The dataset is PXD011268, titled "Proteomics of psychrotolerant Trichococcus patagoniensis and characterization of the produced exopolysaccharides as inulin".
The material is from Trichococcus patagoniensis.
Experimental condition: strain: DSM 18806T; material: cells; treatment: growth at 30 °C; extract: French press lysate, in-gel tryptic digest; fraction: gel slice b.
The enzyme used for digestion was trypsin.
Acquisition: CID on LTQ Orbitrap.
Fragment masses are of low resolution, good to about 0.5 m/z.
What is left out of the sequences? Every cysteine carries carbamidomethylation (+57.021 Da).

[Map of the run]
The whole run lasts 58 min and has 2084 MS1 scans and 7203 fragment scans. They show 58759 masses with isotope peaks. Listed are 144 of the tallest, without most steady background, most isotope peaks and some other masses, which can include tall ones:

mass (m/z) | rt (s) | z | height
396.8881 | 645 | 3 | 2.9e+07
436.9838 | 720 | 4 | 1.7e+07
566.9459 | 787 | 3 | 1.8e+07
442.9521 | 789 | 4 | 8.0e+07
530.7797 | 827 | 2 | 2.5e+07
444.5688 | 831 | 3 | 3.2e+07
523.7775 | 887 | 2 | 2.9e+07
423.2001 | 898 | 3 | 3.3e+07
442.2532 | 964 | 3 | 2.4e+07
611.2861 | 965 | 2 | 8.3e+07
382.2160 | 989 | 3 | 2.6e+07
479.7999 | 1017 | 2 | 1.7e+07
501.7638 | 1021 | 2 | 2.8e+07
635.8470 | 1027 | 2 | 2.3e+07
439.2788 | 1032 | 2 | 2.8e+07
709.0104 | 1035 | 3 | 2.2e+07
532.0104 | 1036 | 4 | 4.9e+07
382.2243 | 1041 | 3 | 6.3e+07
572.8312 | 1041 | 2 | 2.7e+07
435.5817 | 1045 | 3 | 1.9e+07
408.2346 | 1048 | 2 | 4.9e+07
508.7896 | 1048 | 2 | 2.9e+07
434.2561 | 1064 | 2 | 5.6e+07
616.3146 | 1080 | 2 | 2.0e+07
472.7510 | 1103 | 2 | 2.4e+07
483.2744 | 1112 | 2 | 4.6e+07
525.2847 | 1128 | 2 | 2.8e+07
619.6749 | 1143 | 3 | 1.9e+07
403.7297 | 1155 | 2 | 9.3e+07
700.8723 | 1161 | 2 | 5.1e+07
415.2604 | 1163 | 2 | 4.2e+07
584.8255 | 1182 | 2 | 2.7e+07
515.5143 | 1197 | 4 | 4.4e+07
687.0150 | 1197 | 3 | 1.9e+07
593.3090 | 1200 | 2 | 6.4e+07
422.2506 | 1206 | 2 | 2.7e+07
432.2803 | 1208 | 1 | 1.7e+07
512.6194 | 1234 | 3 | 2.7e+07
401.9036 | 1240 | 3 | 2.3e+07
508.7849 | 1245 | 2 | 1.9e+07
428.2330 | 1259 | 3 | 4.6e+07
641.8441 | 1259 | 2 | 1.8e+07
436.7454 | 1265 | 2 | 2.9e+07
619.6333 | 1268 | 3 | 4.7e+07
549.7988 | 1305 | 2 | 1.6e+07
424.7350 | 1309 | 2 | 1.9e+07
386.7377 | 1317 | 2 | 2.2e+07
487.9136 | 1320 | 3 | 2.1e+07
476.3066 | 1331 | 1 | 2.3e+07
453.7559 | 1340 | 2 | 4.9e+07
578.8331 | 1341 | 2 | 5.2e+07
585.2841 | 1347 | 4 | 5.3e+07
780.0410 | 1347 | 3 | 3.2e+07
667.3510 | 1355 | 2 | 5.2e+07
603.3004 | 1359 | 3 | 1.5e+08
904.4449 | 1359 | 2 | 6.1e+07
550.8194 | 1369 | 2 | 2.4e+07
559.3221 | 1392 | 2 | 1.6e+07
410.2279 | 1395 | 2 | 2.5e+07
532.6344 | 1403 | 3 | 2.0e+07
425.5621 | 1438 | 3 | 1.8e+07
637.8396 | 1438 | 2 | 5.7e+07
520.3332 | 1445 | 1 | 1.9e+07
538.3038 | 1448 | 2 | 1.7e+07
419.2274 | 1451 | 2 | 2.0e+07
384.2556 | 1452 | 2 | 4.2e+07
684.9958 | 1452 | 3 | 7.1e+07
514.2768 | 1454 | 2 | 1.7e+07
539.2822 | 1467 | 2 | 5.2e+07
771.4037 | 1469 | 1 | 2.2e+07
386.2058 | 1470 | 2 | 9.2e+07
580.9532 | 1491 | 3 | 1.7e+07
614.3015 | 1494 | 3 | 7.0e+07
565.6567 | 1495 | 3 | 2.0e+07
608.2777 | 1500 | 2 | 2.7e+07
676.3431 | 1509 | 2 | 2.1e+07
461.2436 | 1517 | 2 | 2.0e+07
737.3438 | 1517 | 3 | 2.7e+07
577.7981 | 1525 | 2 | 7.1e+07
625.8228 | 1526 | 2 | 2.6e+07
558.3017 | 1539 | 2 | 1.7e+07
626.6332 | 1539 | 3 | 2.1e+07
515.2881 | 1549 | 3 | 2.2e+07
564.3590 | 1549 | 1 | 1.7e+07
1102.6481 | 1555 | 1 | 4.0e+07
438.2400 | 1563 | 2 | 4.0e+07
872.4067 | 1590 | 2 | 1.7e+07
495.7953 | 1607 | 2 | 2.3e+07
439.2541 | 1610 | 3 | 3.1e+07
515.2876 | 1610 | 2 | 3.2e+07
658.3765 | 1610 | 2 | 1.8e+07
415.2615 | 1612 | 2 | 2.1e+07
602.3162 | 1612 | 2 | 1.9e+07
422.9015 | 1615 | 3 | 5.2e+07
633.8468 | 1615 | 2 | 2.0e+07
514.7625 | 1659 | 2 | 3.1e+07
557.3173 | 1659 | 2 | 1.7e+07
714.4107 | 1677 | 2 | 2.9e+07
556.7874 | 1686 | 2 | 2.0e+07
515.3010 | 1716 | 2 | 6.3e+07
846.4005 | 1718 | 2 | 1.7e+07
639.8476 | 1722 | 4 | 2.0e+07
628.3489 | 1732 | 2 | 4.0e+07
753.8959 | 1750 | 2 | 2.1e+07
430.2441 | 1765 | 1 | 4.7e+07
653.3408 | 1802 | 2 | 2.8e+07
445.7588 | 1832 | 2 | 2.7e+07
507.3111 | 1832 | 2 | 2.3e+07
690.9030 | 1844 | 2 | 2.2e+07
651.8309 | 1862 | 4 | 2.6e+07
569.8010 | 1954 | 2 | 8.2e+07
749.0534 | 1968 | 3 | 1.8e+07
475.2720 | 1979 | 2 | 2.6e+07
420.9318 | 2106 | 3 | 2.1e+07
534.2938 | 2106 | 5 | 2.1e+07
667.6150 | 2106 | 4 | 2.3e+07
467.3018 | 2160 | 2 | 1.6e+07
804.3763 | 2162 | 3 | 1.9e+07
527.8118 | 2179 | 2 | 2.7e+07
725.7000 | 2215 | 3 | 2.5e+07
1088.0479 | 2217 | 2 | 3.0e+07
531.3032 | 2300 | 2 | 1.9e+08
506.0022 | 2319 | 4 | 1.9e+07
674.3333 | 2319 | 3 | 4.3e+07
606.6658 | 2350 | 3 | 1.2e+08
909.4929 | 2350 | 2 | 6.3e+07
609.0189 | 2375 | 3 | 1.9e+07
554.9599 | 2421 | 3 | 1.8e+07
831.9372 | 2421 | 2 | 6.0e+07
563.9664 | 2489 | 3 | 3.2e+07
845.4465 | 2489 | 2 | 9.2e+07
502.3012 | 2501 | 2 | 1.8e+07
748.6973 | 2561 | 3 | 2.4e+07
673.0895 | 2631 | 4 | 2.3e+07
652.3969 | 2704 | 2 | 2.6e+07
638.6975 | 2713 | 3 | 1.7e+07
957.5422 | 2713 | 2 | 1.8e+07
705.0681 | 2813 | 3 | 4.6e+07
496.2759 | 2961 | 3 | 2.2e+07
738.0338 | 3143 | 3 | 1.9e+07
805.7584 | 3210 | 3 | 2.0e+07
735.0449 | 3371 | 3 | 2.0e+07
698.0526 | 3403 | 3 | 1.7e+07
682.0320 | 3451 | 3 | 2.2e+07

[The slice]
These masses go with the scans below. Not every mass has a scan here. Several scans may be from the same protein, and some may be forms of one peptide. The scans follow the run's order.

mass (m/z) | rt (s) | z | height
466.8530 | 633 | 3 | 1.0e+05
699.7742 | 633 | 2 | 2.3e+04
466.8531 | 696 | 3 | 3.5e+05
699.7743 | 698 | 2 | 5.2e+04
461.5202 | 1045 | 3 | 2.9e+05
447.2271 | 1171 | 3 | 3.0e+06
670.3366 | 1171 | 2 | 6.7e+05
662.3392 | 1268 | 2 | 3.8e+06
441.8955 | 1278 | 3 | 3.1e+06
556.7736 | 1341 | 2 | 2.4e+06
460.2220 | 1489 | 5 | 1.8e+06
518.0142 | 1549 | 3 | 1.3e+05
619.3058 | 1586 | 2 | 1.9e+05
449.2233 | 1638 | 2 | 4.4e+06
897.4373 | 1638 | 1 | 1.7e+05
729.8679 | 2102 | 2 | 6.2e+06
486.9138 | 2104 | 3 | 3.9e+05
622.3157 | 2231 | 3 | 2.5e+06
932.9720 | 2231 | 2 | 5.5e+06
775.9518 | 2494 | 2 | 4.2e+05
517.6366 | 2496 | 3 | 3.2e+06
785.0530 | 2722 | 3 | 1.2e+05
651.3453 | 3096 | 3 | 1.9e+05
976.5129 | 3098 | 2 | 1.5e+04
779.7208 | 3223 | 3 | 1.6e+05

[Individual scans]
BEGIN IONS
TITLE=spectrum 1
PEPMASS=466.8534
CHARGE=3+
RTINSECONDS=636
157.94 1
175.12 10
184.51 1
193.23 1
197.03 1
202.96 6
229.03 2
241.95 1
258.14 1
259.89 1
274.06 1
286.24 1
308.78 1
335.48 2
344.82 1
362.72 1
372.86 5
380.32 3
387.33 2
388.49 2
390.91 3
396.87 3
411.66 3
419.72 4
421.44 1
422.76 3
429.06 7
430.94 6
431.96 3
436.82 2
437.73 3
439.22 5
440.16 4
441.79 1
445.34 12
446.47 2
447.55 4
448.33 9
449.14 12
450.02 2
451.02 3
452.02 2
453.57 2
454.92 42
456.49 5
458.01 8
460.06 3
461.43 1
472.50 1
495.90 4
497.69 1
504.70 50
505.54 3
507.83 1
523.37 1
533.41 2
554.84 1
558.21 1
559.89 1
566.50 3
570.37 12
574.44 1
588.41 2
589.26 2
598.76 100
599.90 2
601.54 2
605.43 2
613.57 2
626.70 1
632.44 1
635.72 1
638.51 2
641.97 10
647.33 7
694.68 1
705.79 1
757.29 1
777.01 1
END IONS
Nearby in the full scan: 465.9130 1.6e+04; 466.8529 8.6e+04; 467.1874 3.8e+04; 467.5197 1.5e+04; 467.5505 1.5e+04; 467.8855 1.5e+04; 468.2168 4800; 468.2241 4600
Top candidate: DSGMSVM(+15.99)EM(+15.99)SHR - secure, 99%
Marked peaks: y1 +R 175.12, y6^2+ 411.66, y8^2+ +SV 504.70, y9^2+ +M 570.37, y10^2+ +G 598.76, y11^2+ +S 641.97, b2 +DS 202.96

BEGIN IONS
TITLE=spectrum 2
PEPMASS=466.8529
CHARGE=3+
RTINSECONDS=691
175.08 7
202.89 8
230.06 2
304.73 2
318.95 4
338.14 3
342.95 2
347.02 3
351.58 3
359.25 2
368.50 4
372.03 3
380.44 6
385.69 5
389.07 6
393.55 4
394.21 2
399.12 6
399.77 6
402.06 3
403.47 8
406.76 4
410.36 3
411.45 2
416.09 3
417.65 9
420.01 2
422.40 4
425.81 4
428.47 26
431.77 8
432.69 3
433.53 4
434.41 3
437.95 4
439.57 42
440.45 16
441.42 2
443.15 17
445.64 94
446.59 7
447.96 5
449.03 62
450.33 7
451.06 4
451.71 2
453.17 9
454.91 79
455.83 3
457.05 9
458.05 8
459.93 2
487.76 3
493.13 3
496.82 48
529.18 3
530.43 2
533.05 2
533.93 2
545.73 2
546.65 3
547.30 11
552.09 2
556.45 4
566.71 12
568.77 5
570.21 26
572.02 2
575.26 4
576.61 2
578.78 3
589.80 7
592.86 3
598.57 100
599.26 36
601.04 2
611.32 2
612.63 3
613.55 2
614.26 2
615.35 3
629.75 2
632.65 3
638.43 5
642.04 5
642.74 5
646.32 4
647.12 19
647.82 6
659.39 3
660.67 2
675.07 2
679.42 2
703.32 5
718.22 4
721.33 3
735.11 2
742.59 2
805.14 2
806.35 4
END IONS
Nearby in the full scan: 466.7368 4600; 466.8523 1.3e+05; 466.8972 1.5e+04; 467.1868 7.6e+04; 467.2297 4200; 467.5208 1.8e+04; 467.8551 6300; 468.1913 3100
The same precursor as scan 1. A modification may sit on another residue here, which would move the fragments between the two sites. Recurring here: that scan's b2, y9^2+ and y10^2+.
Top candidate: DSGM(+15.99)SVMEM(+15.99)SHR - favoured, 75% or DSGM(+15.99)SVM(+15.99)EMSHR - outside chance, 25%
The doubt is over which residue is modified.
Marked peaks for the first candidate: y3 +SHR 399.12, y6 +MEM(+15.99) 806.35, y6^2+ 403.47, y7^2+ +V 453.17, y8^2+ +S 496.82, y9^2+ +M(+15.99) 570.21, y10^2+ +G 598.57, y11^3+ +S 428.47, b2 +DS 202.89

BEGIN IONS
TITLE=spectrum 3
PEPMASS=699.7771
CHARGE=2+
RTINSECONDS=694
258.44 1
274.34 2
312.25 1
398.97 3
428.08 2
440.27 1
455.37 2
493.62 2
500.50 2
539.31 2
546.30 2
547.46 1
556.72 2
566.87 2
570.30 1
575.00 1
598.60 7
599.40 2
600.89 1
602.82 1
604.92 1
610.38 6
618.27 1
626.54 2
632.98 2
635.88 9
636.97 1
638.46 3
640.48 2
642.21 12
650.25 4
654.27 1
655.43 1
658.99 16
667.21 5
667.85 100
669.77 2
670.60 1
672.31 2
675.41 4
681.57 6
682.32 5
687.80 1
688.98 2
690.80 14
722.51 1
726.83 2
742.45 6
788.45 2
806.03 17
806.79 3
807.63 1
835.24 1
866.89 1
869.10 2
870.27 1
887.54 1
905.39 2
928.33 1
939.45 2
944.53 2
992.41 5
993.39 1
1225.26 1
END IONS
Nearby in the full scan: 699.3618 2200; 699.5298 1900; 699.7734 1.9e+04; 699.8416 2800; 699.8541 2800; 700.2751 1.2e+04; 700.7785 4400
Top candidate: DSGM(+15.99)SVMEM(+15.99)SHR - probable, 95% or DSGM(+15.99)SVM(+15.99)EMSHR - outside chance, 5%
The doubt is over which residue is modified.
Marked peaks for the first candidate: y3 +SHR 398.97, y5 +EM(+15.99) 675.41, y6 +M 806.03, y8 +SV 992.41, y10^2+ +GM(+15.99) 598.60, y11^2+ +S 642.21, prec-H2O^2+ 690.80, y8 isotope 993.39

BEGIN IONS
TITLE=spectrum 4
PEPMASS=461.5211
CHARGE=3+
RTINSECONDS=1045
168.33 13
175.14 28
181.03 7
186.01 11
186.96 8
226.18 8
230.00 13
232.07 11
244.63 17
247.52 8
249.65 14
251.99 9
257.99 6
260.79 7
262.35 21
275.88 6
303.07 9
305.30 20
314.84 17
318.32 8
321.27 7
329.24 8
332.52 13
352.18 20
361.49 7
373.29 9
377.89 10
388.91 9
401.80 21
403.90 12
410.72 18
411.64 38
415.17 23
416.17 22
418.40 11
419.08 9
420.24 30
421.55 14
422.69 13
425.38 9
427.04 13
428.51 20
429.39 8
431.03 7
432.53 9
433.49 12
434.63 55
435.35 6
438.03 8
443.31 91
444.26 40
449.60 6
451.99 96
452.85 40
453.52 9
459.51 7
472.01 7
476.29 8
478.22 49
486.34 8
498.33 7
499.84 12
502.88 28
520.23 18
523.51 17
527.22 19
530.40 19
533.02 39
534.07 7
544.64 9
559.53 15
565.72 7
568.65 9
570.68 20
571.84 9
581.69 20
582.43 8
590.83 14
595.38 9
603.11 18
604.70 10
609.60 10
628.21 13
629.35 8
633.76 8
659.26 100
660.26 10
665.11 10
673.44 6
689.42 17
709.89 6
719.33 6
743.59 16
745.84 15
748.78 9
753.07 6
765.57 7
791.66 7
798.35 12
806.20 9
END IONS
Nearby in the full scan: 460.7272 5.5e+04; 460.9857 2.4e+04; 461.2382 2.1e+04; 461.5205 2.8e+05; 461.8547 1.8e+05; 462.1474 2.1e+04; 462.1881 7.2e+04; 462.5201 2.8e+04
Top candidate: DSGMSVM(+15.99)EMSHR - favoured, 80% or DSGM(+15.99)SVMEMSHR - outside chance, 5%
The doubt is over which residue is modified.
Marked peaks for the first candidate: y4 530.40, y5 +E 659.26, y6^2+ +M(+15.99) 403.90, y7^2+ +V 453.52, y10^2+ +GMS 590.83, b5 478.22, y1 or a2 175.14, y5 isotope 660.26

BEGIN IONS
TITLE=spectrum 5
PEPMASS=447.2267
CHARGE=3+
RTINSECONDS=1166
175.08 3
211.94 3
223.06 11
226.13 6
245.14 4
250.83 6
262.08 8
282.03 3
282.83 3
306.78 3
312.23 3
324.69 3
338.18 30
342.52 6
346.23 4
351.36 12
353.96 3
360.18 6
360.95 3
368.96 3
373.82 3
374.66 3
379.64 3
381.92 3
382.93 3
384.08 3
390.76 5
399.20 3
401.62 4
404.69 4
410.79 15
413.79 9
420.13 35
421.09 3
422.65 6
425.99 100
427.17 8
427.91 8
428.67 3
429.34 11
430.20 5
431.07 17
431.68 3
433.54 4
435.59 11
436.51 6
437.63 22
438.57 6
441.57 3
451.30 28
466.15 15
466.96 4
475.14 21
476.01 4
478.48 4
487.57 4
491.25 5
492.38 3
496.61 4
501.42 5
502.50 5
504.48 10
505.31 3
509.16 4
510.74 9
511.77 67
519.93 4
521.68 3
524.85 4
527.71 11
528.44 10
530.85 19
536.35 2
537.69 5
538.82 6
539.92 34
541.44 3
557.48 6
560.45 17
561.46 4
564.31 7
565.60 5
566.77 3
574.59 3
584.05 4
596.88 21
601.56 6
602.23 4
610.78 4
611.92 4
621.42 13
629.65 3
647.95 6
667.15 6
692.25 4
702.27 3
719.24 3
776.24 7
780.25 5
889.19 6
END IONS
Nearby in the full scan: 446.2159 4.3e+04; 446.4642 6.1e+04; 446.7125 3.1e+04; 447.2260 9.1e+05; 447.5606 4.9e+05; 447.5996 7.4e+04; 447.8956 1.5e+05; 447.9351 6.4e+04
Top candidate: M(+15.99)NEEKAGLLYR - secure, 99%
Marked peaks: y1 +R 175.08, y2 +Y 338.18, y3 +L 451.30, y4 +L 564.31, y5 +G 621.42, y7^2+ +KA 410.79, y8^2+ +E 475.14, y9^2+ +E 539.92, y10^2+ +N 596.88, b2 +M(+15.99)N 262.08, b6 719.24, y9-H2O^2+ 530.85, b6-H2O^2+ 351.36

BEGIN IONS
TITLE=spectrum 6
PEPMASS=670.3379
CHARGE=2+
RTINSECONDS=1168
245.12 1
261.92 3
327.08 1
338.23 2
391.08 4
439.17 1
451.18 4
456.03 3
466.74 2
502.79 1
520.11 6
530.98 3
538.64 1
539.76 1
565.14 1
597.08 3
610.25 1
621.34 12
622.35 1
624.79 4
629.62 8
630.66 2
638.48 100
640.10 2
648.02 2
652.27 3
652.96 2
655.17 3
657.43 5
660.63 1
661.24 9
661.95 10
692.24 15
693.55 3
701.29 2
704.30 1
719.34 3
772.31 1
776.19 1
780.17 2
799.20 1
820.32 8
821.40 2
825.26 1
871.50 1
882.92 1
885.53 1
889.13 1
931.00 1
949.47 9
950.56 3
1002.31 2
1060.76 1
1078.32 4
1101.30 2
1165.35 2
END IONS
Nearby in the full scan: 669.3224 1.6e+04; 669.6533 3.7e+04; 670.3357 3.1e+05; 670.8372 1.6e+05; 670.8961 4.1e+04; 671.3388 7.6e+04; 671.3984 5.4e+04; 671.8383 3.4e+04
The same neutral mass as scan 5, in a different charge state and at about the same time. Shared peaks include scan 5's b2, b6, y2, y3, y5 and y10^2+.
Top candidate: M(+15.99)NEEKAGLLYR - secure, 99%
Marked peaks: y2 +YR 338.23, y3 +L 451.18, y5 +GL 621.34, y6 +A 692.24, y7 +K 820.32, y8 +E 949.47, y9 +E 1078.32, y10^2+ +N 597.08, b2 +M(+15.99)N 261.92, b3 +E 391.08, b4 +E 520.11, b6 +KA 719.34, b9 +GLL 1002.31, b6-H2O 701.29, prec-H2O^2+ 661.24, y5 isotope 622.35, y7 isotope 821.40, y8 isotope 950.56

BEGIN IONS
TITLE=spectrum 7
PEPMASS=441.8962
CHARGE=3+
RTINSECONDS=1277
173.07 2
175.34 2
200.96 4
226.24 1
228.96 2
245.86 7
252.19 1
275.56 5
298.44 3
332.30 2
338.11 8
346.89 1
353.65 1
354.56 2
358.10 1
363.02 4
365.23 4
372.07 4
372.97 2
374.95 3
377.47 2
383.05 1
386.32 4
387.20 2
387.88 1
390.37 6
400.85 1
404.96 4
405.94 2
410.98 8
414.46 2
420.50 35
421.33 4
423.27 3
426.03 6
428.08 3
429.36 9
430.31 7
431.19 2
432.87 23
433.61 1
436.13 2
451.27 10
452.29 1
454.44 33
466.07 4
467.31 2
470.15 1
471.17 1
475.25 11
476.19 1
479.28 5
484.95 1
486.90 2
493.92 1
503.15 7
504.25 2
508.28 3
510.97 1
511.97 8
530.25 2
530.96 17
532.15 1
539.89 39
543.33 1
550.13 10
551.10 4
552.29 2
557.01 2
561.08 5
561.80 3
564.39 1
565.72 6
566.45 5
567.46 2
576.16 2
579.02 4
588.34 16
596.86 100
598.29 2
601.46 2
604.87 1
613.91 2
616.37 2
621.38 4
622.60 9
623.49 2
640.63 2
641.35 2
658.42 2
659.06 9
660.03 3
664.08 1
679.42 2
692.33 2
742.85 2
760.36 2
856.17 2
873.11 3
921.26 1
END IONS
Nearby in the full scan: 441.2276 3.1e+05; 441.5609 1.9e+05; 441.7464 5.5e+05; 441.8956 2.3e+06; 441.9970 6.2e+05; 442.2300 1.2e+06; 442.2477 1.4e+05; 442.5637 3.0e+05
Compared with scan 5, the neutral mass is about 15.99 Da lighter. Shared peaks include that scan's y2, y3, y5, y7^2+, y8^2+, y9^2+ and y10^2+.
Top candidate: MNEEKAGLLYR - secure, 99%
Marked peaks: y2 +YR 338.11, y3 +L 451.27, y5 +GL 621.38, y7^2+ +KA 410.98, y8^2+ +E 475.25, y9^2+ +E 539.89, y10^2+ +N 596.86, b3 +MNE 374.95, y9-H2O^2+ 530.96, y3 isotope 452.29

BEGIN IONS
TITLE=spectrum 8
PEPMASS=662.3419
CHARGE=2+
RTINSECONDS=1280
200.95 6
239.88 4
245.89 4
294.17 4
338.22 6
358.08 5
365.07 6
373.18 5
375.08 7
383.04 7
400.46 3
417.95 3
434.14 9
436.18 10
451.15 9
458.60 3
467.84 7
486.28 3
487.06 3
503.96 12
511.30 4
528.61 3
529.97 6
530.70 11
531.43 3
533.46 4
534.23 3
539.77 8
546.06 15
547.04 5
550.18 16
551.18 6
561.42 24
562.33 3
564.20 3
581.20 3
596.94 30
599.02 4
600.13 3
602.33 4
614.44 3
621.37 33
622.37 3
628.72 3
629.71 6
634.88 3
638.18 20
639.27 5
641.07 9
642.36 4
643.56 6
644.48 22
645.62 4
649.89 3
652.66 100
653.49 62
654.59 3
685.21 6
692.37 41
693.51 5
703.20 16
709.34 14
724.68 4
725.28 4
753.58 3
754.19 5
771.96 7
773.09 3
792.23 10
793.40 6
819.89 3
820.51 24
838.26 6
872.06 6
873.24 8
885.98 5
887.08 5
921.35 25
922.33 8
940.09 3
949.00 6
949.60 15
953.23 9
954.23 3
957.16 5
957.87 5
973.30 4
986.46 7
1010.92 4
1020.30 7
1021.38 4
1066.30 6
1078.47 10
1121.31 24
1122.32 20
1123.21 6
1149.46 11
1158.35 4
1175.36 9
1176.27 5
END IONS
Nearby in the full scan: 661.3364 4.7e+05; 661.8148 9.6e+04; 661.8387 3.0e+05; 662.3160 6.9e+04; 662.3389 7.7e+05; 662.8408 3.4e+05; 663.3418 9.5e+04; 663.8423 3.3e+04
The same neutral mass as scan 7, at another charge and at about the same time. Shared peaks include that scan's b3, y2, y3, y5, y9^2+ and y10^2+.
Top candidate: MNEEKAGLLYR - secure, 99%
Marked peaks: y2 +YR 338.22, y3 +L 451.15, y4 +L 564.20, y5 +G 621.37, y6 +A 692.37, y7 +K 820.51, y8 +E 949.60, y9 +E 1078.47, y9^2+ 539.77, y10^2+ +N 596.94, b2 +MN 245.89, b3 +E 375.08, b4 +E 503.96, b6 +KA 703.20, b8 +GL 873.24, b9 +L 986.46, b10 +Y 1149.46, y3-NH3 434.14, b3-NH3 358.08, b4-NH3 487.06, b6-H2O 685.21, y5 isotope 622.37, y6 isotope 693.51

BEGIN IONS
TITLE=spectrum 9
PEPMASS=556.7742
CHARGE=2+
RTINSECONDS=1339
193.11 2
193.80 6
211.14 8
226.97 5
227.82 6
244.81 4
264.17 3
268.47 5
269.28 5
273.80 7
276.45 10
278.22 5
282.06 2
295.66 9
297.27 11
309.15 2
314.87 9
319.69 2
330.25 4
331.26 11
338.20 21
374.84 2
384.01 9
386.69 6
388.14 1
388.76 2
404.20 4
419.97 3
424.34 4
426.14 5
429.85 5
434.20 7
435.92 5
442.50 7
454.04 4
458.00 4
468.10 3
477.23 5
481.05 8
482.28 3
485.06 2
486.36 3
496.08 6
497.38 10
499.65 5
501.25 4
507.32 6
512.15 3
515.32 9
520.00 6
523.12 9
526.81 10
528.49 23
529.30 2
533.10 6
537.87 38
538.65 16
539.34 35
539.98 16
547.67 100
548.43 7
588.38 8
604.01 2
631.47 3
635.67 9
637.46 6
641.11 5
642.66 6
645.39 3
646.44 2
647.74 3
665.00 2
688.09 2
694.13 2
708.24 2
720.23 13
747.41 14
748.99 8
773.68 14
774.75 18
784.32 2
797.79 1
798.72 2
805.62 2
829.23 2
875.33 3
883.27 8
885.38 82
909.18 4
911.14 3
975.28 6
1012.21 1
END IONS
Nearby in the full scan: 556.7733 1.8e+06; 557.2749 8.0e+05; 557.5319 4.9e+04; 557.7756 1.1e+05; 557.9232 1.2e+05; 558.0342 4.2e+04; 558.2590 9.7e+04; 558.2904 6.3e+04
Top candidate: VQSEMLSYR - probable, 90%
Marked peaks: y2 +YR 338.20, y7 885.38, b2-NH3 211.14, b3-H2O 297.27, b4-H2O 426.14, a7 747.41, prec-H2O^2+ 547.67

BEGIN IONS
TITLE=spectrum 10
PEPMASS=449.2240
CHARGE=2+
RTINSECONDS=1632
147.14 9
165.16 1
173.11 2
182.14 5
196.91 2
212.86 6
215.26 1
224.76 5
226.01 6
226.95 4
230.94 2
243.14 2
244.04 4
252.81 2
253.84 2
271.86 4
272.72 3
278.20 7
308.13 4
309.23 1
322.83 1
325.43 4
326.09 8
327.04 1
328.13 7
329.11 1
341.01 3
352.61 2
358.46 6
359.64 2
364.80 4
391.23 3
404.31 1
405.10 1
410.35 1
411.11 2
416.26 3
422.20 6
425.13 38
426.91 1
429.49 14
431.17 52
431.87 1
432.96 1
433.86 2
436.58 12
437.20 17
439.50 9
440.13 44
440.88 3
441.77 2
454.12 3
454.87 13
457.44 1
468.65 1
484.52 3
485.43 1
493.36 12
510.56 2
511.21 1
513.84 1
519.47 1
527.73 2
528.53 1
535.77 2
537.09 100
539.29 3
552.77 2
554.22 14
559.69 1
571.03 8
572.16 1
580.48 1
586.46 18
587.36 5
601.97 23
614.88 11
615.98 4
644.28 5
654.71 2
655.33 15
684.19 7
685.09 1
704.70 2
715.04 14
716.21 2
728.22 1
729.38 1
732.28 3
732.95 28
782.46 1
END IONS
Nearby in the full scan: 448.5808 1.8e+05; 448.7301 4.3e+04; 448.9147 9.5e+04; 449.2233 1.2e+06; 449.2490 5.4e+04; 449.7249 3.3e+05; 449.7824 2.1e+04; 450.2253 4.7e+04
Top candidate: ELTEFMK - probable, 90%
Marked peaks: y1 +K 147.14, y2 +M 278.20, y3 +F 425.13, y4 +E 554.22, y5 +T 655.33, y5^2+ 328.13, b2 +EL 243.14, b3-H2O 326.09, prec-H2O^2+ 440.13

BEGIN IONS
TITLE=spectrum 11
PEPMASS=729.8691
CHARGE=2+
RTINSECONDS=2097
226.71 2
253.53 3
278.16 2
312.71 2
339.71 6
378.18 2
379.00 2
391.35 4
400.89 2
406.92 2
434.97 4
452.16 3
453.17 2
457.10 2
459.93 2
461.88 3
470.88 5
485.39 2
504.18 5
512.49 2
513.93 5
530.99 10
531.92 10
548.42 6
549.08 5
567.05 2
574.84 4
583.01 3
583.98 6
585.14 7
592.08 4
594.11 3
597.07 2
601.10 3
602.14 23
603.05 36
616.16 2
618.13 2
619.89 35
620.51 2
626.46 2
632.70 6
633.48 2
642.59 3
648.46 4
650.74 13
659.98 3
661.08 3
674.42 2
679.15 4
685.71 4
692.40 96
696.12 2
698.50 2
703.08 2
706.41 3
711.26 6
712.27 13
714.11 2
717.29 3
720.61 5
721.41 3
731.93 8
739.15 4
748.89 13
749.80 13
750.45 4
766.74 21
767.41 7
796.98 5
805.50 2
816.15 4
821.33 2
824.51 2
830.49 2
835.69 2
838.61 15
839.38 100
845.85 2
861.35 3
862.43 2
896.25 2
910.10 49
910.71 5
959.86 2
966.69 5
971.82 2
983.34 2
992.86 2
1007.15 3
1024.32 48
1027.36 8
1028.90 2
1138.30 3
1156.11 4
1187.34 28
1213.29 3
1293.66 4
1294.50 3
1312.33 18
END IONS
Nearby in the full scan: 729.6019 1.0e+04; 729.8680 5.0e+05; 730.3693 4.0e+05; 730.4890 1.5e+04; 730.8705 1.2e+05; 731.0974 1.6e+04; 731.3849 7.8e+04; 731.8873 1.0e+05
Top candidate: ASIYNAFPYEGVK - secure, 99%
Marked peaks: y6 692.40, y7 +F 839.38, y8 +A 910.10, y9 +N 1024.32, y10 +Y 1187.34, y11^2+ +I 650.74, b4 434.97, b5 +N 549.08, b6 +A 619.89, b9 +FPY 1027.36, b11 +EG 1213.29, b12 +V 1312.33, b5-H2O 530.99, b6-H2O 602.14, b6-NH3 603.05, b10-H2O 1138.30

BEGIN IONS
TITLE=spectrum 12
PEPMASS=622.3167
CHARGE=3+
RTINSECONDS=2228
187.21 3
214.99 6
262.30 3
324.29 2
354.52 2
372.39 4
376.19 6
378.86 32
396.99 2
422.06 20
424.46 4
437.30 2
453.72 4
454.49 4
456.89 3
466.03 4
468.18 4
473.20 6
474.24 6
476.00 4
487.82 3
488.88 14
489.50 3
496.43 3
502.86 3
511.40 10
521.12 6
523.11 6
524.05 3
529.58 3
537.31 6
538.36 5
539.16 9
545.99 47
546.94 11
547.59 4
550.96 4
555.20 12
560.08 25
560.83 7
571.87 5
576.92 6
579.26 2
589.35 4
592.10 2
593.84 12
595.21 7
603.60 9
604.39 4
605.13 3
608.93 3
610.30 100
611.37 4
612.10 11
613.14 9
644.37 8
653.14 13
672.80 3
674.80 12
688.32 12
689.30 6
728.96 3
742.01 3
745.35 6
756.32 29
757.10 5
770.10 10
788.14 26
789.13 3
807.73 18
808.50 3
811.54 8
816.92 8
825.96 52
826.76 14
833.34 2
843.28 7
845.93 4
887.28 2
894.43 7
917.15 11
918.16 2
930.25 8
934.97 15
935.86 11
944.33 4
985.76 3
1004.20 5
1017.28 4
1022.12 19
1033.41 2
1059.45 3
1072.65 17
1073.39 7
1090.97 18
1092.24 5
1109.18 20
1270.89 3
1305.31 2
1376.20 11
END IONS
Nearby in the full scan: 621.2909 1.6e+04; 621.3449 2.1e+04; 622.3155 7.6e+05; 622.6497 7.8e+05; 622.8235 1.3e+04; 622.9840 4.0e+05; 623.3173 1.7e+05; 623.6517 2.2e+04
Top candidate: TIEESDLFSSPVAINSR - secure, 99%
Marked peaks: y4 488.88, y7 +PVA 756.32, y7^2+ 378.86, y8 +S 843.28, y8^2+ 422.06, y9 +S 930.25, y10^2+ +F 539.16, y15^2+ 825.96, b2 +TI 214.99, b6 674.80, b7 +L 788.14, b8 +F 934.97, b9 +S 1022.12, b9^2+ 511.40, b10 +S 1109.18, b10^2+ 555.20, b11^2+ +P 603.60, b13 +VA 1376.20, b7-H2O 770.10, b8-H2O 917.15, b10-H2O^2+ 545.99, y5 or b5 560.08, y12^2+ or b12^2+ 653.14, b7 isotope 789.13, b8-H2O isotope 918.16, b8 isotope 935.86

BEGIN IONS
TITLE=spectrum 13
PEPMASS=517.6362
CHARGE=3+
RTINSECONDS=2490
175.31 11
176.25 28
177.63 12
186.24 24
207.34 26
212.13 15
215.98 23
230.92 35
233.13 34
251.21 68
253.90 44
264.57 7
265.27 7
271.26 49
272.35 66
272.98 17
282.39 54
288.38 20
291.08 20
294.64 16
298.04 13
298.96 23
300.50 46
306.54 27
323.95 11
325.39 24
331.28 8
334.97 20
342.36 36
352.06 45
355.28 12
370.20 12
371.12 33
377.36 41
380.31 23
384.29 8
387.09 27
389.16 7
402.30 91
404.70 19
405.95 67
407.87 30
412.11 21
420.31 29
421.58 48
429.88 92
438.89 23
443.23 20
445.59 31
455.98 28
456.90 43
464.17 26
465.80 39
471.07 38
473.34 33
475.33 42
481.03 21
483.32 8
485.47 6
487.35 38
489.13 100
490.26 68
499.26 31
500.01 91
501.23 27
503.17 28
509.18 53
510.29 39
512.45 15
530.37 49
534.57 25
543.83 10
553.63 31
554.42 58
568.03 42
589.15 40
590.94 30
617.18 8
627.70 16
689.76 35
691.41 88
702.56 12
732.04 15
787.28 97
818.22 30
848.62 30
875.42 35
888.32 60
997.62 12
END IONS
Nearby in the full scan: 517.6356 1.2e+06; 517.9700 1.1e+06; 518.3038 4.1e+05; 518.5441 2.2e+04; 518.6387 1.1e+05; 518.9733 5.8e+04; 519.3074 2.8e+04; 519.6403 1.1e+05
Top candidate: FVKEATALGFLNLK - probable, 90%
Marked peaks: y4 487.35, y6 +GF 691.41, y8 +AL 875.42, y9^2+ +T 489.13, y13^2+ 702.56, b5^2+ 288.38, y11^2+ or b11^2+ 589.15

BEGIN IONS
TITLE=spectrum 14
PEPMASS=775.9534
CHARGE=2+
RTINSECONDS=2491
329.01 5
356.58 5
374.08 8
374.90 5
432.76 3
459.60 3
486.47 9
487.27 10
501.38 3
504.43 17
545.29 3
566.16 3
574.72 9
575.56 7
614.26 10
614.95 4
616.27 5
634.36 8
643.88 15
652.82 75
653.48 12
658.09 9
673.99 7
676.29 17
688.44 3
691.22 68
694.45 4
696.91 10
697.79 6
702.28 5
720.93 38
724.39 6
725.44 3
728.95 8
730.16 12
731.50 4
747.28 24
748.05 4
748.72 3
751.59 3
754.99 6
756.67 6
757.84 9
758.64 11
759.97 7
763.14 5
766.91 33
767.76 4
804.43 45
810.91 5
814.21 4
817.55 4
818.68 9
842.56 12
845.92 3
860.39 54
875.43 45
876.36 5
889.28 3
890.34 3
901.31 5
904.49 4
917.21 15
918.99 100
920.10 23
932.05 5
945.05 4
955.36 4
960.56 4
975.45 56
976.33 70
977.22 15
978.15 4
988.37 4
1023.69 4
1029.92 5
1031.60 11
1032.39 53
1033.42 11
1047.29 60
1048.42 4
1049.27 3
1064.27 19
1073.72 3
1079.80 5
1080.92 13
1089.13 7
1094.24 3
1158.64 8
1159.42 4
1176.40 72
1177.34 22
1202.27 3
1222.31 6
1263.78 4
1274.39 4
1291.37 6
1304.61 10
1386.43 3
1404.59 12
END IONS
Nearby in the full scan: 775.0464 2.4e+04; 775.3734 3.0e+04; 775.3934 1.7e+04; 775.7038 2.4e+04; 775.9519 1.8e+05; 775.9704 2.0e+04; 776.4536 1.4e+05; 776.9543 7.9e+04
The same neutral mass as scan 13, in a different charge state and at about the same time. Shared peaks include that scan's y4, y6 and y8.
Top candidate: FVKEATALGFLNLK - secure, 99%
Marked peaks: y3 +NLK 374.08, y4 +L 487.27, y5 +F 634.36, y6 +G 691.22, y7 +L 804.43, y8 +A 875.43, y9 +T 976.33, y10 +A 1047.29, y11 +E 1176.40, y12 +K 1304.61, y12^2+ 652.82, b6 676.29, b7 +A 747.28, b8 +L 860.39, b9 +G 917.21, b10 +F 1064.27, b13 +LNL 1404.59, y5-H2O 616.27, y12-H2O^2+ 643.88, b6-H2O 658.09, b7-NH3 730.16, prec-H2O^2+ 766.91, y8 isotope 876.36, y9 isotope 977.22, y10 isotope 1048.42

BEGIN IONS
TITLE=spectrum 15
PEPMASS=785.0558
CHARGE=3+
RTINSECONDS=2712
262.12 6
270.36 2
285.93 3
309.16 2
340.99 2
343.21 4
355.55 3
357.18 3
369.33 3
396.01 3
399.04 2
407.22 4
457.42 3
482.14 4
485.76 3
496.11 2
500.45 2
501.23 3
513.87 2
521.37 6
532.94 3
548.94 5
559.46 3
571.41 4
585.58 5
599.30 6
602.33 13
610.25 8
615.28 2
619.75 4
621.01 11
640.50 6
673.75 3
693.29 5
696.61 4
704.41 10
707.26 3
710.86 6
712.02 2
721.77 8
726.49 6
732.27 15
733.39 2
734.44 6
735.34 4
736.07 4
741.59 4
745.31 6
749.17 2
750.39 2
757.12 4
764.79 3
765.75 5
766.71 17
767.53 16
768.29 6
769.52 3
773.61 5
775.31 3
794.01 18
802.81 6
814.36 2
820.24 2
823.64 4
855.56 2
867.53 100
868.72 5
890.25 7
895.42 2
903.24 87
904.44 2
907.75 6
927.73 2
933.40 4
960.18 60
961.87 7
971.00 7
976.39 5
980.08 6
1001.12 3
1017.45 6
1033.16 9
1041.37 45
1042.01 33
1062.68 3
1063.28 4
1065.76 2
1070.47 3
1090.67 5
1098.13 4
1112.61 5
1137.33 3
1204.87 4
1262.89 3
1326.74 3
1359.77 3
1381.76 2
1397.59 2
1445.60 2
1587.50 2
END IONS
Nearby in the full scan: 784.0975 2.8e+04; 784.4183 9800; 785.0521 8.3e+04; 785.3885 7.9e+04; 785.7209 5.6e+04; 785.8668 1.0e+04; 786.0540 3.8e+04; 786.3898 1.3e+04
Top candidate: ASIYNAFPYEGVKELTEFM(+15.99)K - secure, 99%
Marked peaks: y11 1326.74, y13^2+ +PY 794.01, y14^2+ +F 867.53, y15^2+ +A 903.24, y16^2+ +N 960.18, y18^2+ +IY 1098.13, b6-H2O 602.33, y8 or y17^2+ 1041.37

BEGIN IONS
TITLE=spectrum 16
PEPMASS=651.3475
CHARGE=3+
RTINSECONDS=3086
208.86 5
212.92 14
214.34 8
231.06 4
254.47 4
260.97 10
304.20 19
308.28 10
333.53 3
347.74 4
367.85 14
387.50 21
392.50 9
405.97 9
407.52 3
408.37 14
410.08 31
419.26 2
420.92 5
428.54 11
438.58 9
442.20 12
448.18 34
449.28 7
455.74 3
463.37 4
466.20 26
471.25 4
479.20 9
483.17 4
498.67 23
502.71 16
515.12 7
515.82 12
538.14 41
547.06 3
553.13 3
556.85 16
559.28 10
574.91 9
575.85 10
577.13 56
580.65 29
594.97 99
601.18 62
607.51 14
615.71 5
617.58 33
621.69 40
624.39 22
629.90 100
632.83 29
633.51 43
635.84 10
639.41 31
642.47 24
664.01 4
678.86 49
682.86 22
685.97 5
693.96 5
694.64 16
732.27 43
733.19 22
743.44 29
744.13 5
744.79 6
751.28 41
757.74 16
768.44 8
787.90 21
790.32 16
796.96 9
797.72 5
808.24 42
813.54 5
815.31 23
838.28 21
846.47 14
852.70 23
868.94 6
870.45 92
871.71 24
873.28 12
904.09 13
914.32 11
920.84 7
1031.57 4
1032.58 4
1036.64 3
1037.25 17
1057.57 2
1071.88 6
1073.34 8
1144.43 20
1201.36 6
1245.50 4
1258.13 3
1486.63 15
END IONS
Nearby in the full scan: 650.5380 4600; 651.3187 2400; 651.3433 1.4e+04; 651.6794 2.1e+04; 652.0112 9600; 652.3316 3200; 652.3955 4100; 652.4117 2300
Top candidate: LVFEWLKDLGGVEAM(+15.99)TK - secure, 99%
Marked peaks: y4 466.20, y5 +E 594.97, y6^2+ +V 347.74, y7 +G 751.28, y8 +G 808.24, y12^2+ 639.41, y13^2+ +W 732.27, y14^2+ +E 796.96, y15^2+ +F 870.45, y15^3+ 580.65, b2 +LV 212.92, b8 1031.57, b9 +L 1144.43, b10^2+ +G 601.18, b11^2+ +G 629.90, b13 +VE 1486.63, b13^2+ 744.13, b15^2+ +AM(+15.99) 852.70, y2-NH3 231.06, b4-H2O 471.25

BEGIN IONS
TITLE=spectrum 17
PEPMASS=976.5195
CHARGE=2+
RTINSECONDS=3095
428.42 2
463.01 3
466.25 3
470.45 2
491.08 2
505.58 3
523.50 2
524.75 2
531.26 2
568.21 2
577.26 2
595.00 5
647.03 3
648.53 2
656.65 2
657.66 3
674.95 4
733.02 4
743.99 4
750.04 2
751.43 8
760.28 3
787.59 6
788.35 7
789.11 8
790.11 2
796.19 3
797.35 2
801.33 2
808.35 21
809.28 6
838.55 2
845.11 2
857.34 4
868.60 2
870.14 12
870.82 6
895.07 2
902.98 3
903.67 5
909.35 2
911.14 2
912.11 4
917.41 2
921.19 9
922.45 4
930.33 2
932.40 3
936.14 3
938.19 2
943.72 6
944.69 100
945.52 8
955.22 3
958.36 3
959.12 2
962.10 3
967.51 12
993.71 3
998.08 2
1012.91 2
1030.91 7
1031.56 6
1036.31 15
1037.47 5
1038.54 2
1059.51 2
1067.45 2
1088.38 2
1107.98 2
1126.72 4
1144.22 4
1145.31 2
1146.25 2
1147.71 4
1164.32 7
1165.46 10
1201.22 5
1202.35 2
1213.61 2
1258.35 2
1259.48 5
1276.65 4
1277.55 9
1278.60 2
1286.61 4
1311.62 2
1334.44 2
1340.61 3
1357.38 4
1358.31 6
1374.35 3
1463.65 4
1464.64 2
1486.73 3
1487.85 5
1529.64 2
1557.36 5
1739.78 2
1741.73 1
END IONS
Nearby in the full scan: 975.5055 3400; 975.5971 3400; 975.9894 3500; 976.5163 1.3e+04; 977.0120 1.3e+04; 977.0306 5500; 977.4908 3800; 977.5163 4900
The same neutral mass as scan 16, in a different charge state and at about the same time. The peaks in common include scan 16's b8, b13, y4, y5, y7, y8 and y15^2+.
Top candidate: LVFEWLKDLGGVEAM(+15.99)TK - secure, 99%
Marked peaks: y4 466.25, y5 +E 595.00, y7 +GV 751.43, y8 +G 808.35, y9 +L 921.19, y10 +D 1036.31, y12 +LK 1277.55, y13 +W 1463.65, y15^2+ +FE 870.14, b6 788.35, b8 +KD 1031.56, b13 1486.73, y12-H2O 1259.48, b12-NH3 1340.61, a6 760.28, prec-H2O^2+ 967.51, y8 isotope 809.28, y10 isotope 1037.47, y12 isotope 1278.60, y13 isotope 1464.64

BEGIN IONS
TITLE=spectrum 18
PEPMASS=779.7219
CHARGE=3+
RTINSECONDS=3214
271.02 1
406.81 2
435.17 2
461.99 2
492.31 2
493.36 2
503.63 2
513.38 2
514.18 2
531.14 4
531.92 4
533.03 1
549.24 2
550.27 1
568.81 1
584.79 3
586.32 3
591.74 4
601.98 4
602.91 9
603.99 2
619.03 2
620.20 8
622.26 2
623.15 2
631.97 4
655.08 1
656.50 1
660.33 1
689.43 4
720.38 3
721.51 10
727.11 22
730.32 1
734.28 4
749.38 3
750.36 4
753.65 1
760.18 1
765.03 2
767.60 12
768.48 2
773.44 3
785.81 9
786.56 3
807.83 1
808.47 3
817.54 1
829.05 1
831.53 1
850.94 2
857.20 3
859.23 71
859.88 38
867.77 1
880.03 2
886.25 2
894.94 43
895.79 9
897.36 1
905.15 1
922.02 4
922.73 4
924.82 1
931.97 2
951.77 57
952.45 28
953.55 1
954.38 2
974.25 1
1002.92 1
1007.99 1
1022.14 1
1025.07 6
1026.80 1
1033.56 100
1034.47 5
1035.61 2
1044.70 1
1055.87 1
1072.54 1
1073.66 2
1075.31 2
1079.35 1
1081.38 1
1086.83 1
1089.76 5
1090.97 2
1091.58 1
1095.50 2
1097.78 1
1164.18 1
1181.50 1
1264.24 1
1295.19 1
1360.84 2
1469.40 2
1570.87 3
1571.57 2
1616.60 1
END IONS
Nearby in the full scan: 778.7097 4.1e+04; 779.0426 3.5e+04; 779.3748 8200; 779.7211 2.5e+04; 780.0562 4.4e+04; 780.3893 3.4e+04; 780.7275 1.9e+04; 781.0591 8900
Relative to scan 15, the neutral mass is about 16.00 Da lighter. Moved by the same mass, divided by the ion's charge: that scan's y14^2+ to 859.23, y15^2+ to 894.94, y16^2+ to 951.77.
Top candidate: ASIYNAFPYEGVKELTEFMK - secure, 99%
Marked peaks: y13 1570.87, y14^2+ +F 859.23, y15^2+ +A 894.94, y16^2+ +N 951.77, y17^2+ +Y 1033.56, y17^3+ 689.43, y18^3+ +I 727.11, b5 549.24, b6 +A 620.20, b5-H2O 531.14, b7-H2O 749.38, y13^2+ or b14^2+ 785.81

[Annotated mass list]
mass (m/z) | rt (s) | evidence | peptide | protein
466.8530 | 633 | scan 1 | DSGMSVM(+15.99)EM(+15.99)SHR | serC
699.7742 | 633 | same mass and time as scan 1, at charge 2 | DSGMSVM(+15.99)EM(+15.99)SHR | serC
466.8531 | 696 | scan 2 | DSGM(+15.99)SVMEM(+15.99)SHR (site uncertain) | serC
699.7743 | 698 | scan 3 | DSGM(+15.99)SVMEM(+15.99)SHR (site uncertain) | serC
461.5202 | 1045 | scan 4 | DSGMSVM(+15.99)EMSHR (site uncertain) | serC
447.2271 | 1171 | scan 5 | M(+15.99)NEEKAGLLYR | serC
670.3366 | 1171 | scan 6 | M(+15.99)NEEKAGLLYR | serC
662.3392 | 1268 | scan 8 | MNEEKAGLLYR | serC
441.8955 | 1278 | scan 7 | MNEEKAGLLYR | serC
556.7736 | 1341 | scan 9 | VQSEMLSYR | serC
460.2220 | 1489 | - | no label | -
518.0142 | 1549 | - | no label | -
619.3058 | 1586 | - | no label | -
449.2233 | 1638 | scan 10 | ELTEFMK | serC
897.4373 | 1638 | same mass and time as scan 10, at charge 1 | ELTEFMK | serC
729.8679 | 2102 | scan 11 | ASIYNAFPYEGVK | serC
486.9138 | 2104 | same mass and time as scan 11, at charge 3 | ASIYNAFPYEGVK | serC
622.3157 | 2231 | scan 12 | TIEESDLFSSPVAINSR | serC
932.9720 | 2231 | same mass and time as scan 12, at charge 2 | TIEESDLFSSPVAINSR | serC
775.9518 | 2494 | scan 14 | FVKEATALGFLNLK | serC
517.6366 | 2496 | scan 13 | FVKEATALGFLNLK | serC
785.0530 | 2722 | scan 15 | ASIYNAFPYEGVKELTEFM(+15.99)K | serC
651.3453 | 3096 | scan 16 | LVFEWLKDLGGVEAM(+15.99)TK | serC
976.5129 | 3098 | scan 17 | LVFEWLKDLGGVEAM(+15.99)TK | serC
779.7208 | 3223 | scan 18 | ASIYNAFPYEGVKELTEFMK | serC

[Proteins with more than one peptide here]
- Scans 1, 2, 3, 4, 5, 6, 7, 8, 9, 10, 11, 12, 13, 14, 15, 16, 17 and 18: 9 peptides of Phosphoserine aminotransferase (serC, A0A2T5IN74). These scans cover residues 22-42, 247-291, 309-322 and 332-351 of its 361 residues.